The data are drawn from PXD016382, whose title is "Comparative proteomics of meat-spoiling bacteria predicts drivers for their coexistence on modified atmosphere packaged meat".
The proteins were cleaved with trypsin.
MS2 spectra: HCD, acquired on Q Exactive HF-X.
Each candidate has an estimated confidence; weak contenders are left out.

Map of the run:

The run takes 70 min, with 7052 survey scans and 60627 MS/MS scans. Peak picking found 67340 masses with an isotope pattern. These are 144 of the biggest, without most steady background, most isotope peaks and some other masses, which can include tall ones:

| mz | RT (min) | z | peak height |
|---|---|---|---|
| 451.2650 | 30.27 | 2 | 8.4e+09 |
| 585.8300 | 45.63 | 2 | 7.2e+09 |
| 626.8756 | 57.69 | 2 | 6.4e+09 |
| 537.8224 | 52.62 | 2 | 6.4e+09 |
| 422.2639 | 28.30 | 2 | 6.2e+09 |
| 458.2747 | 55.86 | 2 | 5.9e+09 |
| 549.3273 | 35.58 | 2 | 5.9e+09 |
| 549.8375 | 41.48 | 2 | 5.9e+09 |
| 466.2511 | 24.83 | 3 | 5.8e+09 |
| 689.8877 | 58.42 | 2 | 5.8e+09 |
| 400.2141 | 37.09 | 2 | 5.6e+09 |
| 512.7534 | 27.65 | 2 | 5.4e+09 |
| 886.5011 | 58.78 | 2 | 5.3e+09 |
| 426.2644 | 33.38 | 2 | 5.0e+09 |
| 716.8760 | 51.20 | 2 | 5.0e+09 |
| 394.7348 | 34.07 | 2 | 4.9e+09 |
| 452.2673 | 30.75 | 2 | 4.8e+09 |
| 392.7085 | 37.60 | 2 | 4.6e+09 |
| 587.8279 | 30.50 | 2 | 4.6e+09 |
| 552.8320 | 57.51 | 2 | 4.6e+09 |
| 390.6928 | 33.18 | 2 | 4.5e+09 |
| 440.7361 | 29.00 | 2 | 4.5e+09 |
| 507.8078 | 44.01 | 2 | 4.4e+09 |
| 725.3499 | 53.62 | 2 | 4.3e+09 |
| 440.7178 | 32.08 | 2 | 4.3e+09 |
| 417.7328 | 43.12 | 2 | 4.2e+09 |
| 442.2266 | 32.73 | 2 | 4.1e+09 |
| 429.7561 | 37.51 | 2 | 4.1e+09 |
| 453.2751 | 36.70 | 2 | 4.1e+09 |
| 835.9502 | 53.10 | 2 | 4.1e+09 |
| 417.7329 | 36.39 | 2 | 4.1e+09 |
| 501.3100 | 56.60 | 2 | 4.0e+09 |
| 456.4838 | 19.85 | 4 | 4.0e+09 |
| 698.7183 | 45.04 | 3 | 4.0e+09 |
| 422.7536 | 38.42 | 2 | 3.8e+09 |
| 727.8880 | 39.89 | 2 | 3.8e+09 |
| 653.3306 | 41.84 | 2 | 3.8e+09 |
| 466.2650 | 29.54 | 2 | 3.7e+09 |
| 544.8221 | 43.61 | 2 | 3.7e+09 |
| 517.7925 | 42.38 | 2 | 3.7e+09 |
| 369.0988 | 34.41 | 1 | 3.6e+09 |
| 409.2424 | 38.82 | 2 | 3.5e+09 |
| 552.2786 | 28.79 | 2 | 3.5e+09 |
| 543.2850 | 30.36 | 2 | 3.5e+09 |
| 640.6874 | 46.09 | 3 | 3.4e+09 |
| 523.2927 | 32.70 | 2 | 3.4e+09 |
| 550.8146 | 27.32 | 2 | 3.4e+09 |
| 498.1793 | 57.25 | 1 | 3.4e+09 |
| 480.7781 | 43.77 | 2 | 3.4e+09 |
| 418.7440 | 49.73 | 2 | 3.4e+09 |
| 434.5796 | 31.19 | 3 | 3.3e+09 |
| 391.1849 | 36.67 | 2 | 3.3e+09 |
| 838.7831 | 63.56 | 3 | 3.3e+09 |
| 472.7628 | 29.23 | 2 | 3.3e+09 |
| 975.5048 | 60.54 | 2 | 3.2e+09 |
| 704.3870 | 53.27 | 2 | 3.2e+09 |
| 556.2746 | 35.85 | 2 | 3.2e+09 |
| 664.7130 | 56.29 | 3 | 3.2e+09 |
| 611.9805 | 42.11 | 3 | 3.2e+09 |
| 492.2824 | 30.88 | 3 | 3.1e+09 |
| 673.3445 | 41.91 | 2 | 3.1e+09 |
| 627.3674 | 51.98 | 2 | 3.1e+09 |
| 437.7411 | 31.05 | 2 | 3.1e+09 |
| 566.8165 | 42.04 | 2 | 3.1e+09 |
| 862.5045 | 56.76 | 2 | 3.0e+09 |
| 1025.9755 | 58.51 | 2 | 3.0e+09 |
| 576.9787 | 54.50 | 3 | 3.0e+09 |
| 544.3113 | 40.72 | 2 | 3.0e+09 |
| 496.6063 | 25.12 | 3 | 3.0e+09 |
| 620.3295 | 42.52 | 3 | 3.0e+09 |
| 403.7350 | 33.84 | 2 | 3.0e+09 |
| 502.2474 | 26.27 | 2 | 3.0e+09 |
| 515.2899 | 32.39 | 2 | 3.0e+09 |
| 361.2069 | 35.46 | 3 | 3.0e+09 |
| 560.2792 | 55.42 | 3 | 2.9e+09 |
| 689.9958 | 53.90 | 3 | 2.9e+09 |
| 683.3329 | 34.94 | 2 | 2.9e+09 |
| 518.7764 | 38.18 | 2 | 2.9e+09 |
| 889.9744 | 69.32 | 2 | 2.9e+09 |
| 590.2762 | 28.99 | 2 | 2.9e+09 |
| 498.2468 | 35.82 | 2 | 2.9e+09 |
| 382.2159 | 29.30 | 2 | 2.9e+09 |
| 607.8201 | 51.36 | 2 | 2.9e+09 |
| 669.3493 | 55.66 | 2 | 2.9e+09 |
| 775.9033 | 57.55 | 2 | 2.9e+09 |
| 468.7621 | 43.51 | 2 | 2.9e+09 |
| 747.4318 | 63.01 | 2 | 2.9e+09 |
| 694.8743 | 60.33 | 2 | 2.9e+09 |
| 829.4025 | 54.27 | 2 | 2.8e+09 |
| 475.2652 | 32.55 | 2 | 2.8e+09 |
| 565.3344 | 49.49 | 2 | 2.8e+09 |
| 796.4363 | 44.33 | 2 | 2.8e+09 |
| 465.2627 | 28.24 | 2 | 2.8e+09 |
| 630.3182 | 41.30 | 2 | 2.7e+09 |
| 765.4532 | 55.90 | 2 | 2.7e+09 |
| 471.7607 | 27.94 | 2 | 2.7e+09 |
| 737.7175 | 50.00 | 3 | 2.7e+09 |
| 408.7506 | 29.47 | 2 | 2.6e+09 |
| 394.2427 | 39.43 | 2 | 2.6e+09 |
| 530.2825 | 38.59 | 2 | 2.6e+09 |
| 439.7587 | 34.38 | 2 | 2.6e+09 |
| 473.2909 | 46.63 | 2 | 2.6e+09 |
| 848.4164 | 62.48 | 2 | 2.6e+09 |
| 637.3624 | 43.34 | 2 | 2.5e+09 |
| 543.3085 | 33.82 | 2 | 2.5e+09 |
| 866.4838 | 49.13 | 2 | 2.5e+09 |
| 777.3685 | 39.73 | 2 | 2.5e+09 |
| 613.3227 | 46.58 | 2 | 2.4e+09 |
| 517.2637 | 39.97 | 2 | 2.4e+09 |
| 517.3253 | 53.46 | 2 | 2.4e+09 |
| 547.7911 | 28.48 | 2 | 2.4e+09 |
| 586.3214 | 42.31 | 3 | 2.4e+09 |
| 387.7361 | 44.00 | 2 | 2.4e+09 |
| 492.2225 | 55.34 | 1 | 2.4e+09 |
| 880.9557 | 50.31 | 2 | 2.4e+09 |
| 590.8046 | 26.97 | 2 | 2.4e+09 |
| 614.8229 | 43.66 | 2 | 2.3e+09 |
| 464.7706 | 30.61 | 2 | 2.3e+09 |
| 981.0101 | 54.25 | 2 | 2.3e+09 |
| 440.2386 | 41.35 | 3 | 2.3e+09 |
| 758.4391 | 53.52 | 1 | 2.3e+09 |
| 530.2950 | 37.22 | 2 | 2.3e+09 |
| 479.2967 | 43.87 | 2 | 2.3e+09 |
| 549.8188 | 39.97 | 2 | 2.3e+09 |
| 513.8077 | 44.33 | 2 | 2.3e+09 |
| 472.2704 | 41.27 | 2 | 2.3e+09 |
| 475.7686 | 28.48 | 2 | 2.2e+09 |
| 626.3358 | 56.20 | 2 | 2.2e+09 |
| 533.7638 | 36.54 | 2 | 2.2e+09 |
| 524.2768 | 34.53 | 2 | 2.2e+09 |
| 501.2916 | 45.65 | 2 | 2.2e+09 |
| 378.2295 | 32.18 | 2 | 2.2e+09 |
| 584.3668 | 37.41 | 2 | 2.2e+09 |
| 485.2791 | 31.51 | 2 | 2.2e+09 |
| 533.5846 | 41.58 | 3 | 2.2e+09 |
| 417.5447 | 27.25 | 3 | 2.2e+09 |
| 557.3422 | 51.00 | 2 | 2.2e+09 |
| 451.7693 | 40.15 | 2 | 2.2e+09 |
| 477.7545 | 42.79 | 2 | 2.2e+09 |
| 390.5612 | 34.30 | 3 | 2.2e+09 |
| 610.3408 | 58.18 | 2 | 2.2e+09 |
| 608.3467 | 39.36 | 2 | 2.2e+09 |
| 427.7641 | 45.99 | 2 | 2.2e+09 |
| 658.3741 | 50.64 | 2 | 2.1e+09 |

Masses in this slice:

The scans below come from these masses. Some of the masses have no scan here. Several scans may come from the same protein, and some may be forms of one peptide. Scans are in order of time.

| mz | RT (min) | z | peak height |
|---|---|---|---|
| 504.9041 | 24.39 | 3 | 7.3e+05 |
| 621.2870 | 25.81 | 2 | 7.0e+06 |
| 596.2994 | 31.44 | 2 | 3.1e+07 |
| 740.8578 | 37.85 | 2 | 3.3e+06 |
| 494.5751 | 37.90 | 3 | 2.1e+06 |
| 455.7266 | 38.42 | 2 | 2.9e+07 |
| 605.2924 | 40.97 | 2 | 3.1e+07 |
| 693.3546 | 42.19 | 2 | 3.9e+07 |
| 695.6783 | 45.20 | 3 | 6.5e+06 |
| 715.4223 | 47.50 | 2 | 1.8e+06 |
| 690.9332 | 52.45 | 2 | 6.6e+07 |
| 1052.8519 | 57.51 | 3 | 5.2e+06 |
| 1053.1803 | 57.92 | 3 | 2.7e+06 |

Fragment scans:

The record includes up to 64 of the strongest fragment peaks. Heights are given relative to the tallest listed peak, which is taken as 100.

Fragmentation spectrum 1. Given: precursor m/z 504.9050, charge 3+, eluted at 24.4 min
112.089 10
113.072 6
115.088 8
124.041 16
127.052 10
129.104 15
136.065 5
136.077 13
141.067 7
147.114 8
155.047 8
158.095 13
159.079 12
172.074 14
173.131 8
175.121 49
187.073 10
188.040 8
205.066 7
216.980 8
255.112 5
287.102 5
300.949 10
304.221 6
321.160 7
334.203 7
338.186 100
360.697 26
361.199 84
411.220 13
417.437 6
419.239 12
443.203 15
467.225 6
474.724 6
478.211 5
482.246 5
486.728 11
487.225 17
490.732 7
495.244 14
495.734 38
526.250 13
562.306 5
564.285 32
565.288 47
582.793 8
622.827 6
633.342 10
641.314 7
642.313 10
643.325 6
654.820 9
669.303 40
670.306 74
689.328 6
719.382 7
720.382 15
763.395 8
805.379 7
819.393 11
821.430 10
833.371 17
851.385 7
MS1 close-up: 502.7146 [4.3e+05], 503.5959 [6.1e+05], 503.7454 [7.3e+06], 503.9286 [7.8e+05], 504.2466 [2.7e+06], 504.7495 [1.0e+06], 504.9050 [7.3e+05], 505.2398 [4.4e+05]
Sequences that fit: {"GM[Oxidation]GSIAAM[Oxidation]EAGSKDR": "90%"}
Marked peaks:
112.089  immonium R-17
141.067  b2-64
158.095  y1-17
175.121  y1
205.066  b2
490.732  y9(2+)
526.250  y10(2+)
582.793  y11(2+)
633.342  y6
654.820  y13(2+)

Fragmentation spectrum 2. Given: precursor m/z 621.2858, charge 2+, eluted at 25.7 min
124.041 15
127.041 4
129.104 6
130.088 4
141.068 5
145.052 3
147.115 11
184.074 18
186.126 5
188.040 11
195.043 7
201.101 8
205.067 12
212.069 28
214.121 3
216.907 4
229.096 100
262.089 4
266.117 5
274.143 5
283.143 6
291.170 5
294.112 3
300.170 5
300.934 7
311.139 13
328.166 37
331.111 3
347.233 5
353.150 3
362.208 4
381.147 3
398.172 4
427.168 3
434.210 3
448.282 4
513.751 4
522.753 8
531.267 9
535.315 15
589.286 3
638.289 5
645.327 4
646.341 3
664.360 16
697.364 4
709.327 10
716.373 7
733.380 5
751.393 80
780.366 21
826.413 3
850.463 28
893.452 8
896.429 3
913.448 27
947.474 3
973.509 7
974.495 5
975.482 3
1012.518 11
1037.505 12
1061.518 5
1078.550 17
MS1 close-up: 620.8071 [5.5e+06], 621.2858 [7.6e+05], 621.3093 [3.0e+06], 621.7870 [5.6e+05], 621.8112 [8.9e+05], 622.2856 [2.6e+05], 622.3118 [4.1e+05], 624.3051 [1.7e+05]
Sequences that fit: {"GM[Oxidation]GSIAAM[Oxidation]EAGSK": "90%"}
Marked peaks:
129.104  y1-18
130.088  y1-17
141.068  b2-64
147.115  y1
205.067  b2
262.089  b3
274.143  y3-17
291.170  y3
311.139  y6-17(2+)
331.111  b4-18
362.208  y4
589.286  parent-64(2+)
638.289  y6
645.327  y7-64
709.327  y7
780.366  y8
893.452  y9
973.509  y11-64
1037.505  y11

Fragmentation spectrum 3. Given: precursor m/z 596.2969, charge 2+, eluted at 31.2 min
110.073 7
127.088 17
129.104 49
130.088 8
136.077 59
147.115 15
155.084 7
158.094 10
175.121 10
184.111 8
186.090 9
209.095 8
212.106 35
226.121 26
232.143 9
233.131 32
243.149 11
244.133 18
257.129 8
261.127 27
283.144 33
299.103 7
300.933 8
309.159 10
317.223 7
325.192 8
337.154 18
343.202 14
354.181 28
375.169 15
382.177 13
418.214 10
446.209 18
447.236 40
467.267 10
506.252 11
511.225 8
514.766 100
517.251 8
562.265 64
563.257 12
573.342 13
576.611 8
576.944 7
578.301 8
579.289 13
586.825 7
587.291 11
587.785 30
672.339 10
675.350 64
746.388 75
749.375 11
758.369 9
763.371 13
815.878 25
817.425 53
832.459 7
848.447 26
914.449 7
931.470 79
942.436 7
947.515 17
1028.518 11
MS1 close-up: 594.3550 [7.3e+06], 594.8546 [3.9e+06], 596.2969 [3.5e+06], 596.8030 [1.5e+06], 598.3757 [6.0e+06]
Sequences that fit: {"YPNAAIDSQGR": "99%"}
Marked peaks:
136.077  immonium Y
158.094  y1-17
175.121  y1
184.111  int. PN-28
186.090  int. NA
212.106  int. PN
232.143  y2
233.131  a2
257.129  int. NAA
261.127  b2
283.144  int. PNA
354.181  int. PNAA
375.169  b3
418.214  a4
446.209  b4
447.236  y4
467.267  int. PNAAI
506.252  y10-17(2+)
514.766  y10(2+)
517.251  b5
562.265  y5
587.291  parent-18(2+)
587.785  parent-17(2+)
675.350  y6
746.388  y7
817.425  y8
914.449  y9-17
931.470  y9
942.436  b9-18
1028.518  y10

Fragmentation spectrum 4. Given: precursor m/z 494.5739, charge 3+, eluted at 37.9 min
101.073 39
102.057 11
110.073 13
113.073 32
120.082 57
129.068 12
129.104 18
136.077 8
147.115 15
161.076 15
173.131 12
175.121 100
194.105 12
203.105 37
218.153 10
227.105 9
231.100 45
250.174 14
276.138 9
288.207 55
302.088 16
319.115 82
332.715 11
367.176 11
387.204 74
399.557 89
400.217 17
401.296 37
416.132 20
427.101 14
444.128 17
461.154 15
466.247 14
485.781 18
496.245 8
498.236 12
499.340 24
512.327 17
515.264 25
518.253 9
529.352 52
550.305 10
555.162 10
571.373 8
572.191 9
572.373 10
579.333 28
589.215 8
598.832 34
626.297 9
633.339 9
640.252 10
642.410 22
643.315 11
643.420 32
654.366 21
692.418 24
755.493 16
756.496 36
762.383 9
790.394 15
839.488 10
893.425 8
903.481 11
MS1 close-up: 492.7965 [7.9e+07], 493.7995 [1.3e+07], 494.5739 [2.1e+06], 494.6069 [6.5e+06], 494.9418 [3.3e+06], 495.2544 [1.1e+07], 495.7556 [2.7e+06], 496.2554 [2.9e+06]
Sequences that fit: {"GMGSIAAMEAGSKDR selected as M+1": "70%"}
Marked peaks:
102.057  immonium E
161.076  a2
175.121  y1
518.253  y10(2+)
633.339  y6
762.383  y7
893.425  y8

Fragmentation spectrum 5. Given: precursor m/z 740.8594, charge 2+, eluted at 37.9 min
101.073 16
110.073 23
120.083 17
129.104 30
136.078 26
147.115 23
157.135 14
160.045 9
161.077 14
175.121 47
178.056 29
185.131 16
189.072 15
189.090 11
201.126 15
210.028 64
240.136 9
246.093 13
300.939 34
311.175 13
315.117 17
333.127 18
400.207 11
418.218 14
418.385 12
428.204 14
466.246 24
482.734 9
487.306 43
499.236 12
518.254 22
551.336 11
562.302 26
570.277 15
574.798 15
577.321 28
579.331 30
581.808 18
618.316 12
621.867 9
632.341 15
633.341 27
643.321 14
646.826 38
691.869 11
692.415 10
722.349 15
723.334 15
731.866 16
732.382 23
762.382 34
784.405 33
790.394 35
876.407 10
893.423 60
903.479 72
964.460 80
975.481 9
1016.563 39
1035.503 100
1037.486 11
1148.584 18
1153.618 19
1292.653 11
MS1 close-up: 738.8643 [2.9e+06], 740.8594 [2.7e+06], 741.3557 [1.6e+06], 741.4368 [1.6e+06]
Sequences that fit: {"GMGSIAAMEAGSKDR": "99%"}
Marked peaks:
157.135  int. IA-28
161.077  a2
175.121  y1
185.131  int. IA
189.072  b2
201.126  int. SI
246.093  b3
315.117  b4-18
333.127  b4
428.204  b5-18
482.734  y9(2+)
499.236  b6-18
518.254  y10(2+)
562.302  y5
570.277  b7-18
574.798  y11(2+)
618.316  y12(2+)
633.341  y6
646.826  y13(2+)
762.382  y7
876.407  y8-17
893.423  y8
964.460  y9
1035.503  y10
1148.584  y11
1292.653  y13

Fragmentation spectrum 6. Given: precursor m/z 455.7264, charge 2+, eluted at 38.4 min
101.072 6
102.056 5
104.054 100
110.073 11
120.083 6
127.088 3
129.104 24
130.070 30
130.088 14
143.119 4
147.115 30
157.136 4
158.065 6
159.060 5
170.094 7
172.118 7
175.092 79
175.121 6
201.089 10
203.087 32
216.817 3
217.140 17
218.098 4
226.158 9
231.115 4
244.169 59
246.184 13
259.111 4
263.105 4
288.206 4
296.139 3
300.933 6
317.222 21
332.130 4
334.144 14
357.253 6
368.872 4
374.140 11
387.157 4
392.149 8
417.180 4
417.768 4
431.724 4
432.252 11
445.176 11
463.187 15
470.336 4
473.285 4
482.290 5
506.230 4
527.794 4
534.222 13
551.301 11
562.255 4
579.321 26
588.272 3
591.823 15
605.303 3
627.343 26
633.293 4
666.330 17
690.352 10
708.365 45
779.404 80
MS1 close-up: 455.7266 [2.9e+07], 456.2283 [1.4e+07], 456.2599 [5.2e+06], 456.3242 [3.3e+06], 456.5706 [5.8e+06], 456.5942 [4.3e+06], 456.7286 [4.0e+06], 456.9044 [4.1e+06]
Sequences that fit: {"MAEFDAVK": "99%"}
Marked peaks:
102.056  immonium E
104.054  immonium M
120.083  immonium F
129.104  y1-18
130.088  y1-17
147.115  y1
175.092  a2
201.089  int. AE
203.087  b2
246.184  y2
263.105  int. FD
317.222  y3
332.130  b3
334.144  int. FDA
374.140  int. EFD-18
392.149  int. EFD
432.252  y4
463.187  int. AEFD
579.321  y5
690.352  y6-18
708.365  y6
779.404  y7

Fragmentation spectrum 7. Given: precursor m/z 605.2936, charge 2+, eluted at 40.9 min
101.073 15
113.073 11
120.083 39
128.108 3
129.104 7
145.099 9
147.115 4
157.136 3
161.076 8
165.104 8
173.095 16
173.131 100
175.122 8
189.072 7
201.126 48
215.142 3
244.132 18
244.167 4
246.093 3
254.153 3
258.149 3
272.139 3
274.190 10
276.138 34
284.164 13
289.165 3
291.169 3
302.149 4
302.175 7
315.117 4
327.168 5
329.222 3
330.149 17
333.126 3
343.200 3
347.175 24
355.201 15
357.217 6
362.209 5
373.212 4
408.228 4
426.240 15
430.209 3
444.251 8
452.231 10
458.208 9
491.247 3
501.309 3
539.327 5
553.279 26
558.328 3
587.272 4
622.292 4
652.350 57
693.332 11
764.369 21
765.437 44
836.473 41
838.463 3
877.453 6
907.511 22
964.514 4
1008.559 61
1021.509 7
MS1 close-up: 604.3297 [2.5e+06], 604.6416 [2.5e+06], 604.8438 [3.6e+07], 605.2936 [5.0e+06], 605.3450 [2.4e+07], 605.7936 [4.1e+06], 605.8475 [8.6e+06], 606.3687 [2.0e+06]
Compared with scan 2, the neutral mass is about 31.98 Da lighter. Recurring here: scan 2's y1, y3 and y4.
Sequences that fit: {"GMGSIAAMEAGSK": "90%"}
Marked peaks:
129.104  y1-18
147.115  y1
161.076  a2
189.072  b2
246.093  b3
291.169  y3
315.117  b4-18
333.126  b4
362.209  y4
491.247  y5
622.292  y6
693.332  y7
764.369  y8
877.453  y9
1021.509  y11
Looks chimeric with: TVTAAIVTYNR (2+, m/z 604.84): y1 175.122, b2 201.126, y2 289.165, b3 302.175, b4 373.212, b5 444.251, y3 452.231, y4 553.279, y5 652.350, y6 765.437, y7 836.473, y8 907.511, y9 1008.559

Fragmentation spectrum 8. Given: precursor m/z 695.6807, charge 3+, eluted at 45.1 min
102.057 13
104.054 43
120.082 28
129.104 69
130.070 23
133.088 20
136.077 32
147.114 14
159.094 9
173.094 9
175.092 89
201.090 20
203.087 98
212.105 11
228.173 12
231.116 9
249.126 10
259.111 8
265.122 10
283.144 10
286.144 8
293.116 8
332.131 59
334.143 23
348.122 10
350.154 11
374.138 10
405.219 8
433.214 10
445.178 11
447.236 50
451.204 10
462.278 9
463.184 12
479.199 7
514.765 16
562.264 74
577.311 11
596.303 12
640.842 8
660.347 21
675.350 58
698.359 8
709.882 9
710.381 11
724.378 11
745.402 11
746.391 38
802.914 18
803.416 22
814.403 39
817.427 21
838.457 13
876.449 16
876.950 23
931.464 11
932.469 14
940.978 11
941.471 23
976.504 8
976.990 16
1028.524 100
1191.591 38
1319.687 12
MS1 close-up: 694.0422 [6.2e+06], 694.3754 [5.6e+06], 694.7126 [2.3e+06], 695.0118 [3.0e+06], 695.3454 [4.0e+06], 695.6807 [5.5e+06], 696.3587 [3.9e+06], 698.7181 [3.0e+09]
Sequences that fit: {"MAEFDAVKYPNAAIDSQGR selected as M+2": "99%"}
Marked peaks:
102.057  immonium E
104.054  immonium M
120.082  immonium F
136.077  immonium Y
173.094  int. AE-28
175.092  a2
201.090  int. AE
203.087  b2
212.105  int. PN
228.173  int. VK
283.144  int. PNA
286.144  int. DAV
332.131  b3
334.143  int. FDA
433.214  int. FDAV
447.236  y4
451.204  a4
462.278  int. AVKY
479.199  b4
514.765  y10(2+)
562.264  y5
596.303  y11(2+)
660.347  y12(2+)
675.350  y6
709.882  y13(2+)
710.381  y13(2+) M+1
745.402  y14(2+)
746.391  y7
802.914  y15(2+)
803.416  y15(2+) M+1
817.427  y8
876.449  y16(2+)
876.950  y16(2+) M+1
931.464  y9
932.469  y9 M+1
940.978  y17(2+)
1028.524  y10
1191.591  y11
1319.687  y12

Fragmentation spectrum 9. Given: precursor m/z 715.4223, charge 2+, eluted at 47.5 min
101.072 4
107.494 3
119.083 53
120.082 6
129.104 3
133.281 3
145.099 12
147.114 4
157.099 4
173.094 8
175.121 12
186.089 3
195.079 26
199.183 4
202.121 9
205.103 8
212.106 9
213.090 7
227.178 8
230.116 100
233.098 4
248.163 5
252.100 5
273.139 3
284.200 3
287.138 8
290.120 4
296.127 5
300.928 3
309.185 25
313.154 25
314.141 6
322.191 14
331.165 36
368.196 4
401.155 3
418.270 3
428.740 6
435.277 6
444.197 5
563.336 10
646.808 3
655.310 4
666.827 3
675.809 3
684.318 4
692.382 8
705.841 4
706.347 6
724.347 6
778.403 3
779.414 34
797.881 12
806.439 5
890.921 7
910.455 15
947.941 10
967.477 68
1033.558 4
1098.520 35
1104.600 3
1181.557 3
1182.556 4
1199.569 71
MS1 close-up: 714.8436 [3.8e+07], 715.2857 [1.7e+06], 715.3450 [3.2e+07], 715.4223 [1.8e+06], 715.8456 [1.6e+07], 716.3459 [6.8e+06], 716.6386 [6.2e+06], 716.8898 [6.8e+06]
Sequences that fit: {"LLVAGAVGVTSDTVK": "90%"}
Marked peaks:
129.104  y1-18
147.114  y1
199.183  a2
227.178  b2
806.439  y8
1033.558  y11
1104.600  y12
Looks chimeric with: TQTMGMSEQIFR (2+, m/z 714.84): y1 175.121, b2 230.116, y2 322.191, b3 331.165, y3 435.277, y4 563.336, y5 692.382, y6 779.414, y7 910.455, y8 967.477, y9 1098.520, y10 1199.569

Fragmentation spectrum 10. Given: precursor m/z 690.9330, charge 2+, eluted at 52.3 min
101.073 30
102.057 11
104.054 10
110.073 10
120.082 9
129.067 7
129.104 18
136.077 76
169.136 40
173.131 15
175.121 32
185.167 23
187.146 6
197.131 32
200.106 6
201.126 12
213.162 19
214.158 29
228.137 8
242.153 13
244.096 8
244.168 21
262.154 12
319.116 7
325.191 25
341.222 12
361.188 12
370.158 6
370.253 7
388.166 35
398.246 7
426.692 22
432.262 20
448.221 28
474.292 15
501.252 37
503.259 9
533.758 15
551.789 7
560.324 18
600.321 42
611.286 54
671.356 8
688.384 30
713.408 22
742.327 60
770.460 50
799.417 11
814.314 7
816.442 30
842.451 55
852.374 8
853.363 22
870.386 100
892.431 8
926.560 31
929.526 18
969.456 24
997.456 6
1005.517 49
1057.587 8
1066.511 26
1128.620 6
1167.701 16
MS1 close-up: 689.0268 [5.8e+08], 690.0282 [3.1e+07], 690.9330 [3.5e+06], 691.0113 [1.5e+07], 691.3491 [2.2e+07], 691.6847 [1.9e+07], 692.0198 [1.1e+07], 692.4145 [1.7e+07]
Sequences that fit: {"IVAGIGVPQISAVR selected as M+1": "80%"}
Marked peaks:
101.073  immonium Q
175.121  y1
185.167  a2
213.162  b2
341.222  b4
432.262  y4
770.460  y7
926.560  y9
1167.701  y12

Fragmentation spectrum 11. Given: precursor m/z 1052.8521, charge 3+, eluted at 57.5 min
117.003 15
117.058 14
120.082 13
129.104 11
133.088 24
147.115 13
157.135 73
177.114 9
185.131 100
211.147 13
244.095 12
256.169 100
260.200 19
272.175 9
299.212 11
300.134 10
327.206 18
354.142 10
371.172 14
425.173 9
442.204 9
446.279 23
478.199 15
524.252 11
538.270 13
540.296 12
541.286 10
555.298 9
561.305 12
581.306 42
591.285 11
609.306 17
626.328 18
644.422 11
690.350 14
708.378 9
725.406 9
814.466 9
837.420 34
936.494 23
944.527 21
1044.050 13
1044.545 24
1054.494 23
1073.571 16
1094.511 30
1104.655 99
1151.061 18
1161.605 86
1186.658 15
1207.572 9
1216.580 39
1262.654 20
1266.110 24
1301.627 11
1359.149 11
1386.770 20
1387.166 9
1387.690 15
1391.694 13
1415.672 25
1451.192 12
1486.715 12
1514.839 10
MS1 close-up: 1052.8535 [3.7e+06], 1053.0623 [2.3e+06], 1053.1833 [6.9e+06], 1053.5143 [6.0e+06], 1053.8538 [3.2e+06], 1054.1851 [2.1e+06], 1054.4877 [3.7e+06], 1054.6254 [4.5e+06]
Sequences that fit: {"ALAAGGNAVMLGSMFSGTEETPGAVFEDNGKK": "99%"}
Marked peaks:
120.082  immonium F
129.104  y1-18
147.115  y1
157.135  a2
185.131  b2
256.169  b3
299.212  a4
300.134  int. AGGN
327.206  b4
446.279  y4
538.270  b7-17
555.298  b7
561.305  y5
581.306  y11(2+)
609.306  b8-17
626.328  b8
690.350  y6
708.378  b9-17
725.406  b9
837.420  y7
936.494  y8
1094.511  y21(2+)
1151.061  y22(2+)
1161.605  y11
1207.572  y23-18(2+)
1216.580  y23(2+)
1262.654  y12
1266.110  y24(2+)
1301.627  y25(2+)
1387.166  y27(2+)
1391.694  b15
1415.672  y28(2+)
1451.192  y29(2+)
1486.715  y30(2+)

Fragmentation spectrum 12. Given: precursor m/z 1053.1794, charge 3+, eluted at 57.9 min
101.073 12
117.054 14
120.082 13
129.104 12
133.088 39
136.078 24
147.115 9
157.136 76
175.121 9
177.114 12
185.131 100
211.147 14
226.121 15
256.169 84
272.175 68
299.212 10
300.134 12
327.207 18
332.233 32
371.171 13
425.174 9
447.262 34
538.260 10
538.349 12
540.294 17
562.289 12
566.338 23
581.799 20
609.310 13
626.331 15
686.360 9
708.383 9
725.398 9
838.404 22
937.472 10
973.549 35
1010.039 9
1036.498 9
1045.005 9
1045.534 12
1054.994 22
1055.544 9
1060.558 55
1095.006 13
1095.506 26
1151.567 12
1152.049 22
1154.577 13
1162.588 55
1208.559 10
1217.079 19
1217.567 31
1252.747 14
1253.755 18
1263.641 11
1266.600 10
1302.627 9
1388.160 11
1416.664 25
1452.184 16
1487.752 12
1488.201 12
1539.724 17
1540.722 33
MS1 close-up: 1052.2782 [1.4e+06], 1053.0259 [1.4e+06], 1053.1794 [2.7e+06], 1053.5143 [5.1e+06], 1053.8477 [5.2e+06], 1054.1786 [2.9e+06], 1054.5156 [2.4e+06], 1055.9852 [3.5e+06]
Compared with scan 11, this peptide measures about 0.98 Da heavier. The peaks in common include that scan's b2, b3, b4, b8, b9 and y1. Moved by the same mass: scan 11's y4 to 447.262, y5 to 562.289, y7 to 838.404, y8 to 937.472, y11 to 1162.588.
Sequences that fit: {"ALAAGGNAVMLGSMFSGTEETPGAVFEDN[Deamidated]GKK": "90%"}
Marked peaks:
120.082  immonium F
129.104  y1-18
147.115  y1
157.136  a2
185.131  b2
226.121  int. PGA
256.169  b3
299.212  a4
300.134  int. AGGN
327.207  b4
332.233  y3
447.262  y4
562.289  y5
581.799  y11(2+)
609.310  b8-17
626.331  b8
708.383  b9-17
725.398  b9
838.404  y7
937.472  y8
1095.006  y21(2+)
1095.506  y21(2+) M+1
1162.588  y11
1208.559  y23-17(2+)
1263.641  y12
1266.600  y24(2+)

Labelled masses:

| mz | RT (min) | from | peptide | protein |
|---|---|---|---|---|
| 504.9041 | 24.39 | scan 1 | GM[Oxidation]GSIAAM[Oxidation]EAGSKDR | IMP dehydrogenase (A0AB35FYN1) |
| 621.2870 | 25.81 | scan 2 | GM[Oxidation]GSIAAM[Oxidation]EAGSK | IMP dehydrogenase (A0AB35FYN1) |
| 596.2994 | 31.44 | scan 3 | YPNAAIDSQGR | IMP dehydrogenase (A0AB35FYN1) |
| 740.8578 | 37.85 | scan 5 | GMGSIAAMEAGSKDR | IMP dehydrogenase (A0AB35FYN1) |
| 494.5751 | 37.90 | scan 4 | GMGSIAAMEAGSKDR selected as M+1 (uncertain) | IMP dehydrogenase (A0AB35FYN1), if the peptide is right |
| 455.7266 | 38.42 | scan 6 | MAEFDAVK | IMP dehydrogenase (A0AB35FYN1) |
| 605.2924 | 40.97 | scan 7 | GMGSIAAMEAGSK | IMP dehydrogenase (A0AB35FYN1) |
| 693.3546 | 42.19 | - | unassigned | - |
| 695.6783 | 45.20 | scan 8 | MAEFDAVKYPNAAIDSQGR selected as M+2 | IMP dehydrogenase (A0AB35FYN1) |
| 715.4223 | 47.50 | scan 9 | LLVAGAVGVTSDTVK | IMP dehydrogenase (A0AB35FYN1) |
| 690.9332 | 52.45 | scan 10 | IVAGIGVPQISAVR selected as M+1 (uncertain) | IMP dehydrogenase (A0AB35FYN1), if the peptide is right |
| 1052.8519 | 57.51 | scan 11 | ALAAGGNAVMLGSMFSGTEETPGAVFEDNGKK | IMP dehydrogenase (A0AB35FYN1) |
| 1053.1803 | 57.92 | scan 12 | ALAAGGNAVMLGSMFSGTEETPGAVFEDN[Deamidated]GKK | IMP dehydrogenase (A0AB35FYN1) |

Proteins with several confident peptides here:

- Scans 1, 2, 3, 5, 6, 7, 8, 9, 11 and 12: 7 peptides of IMP dehydrogenase (KII88_04460, A0AB35FYN1). These scans cover residues 104-137, 255-286 and 292-306 of its 390 residues. Scans 4 and 10 may belong here too.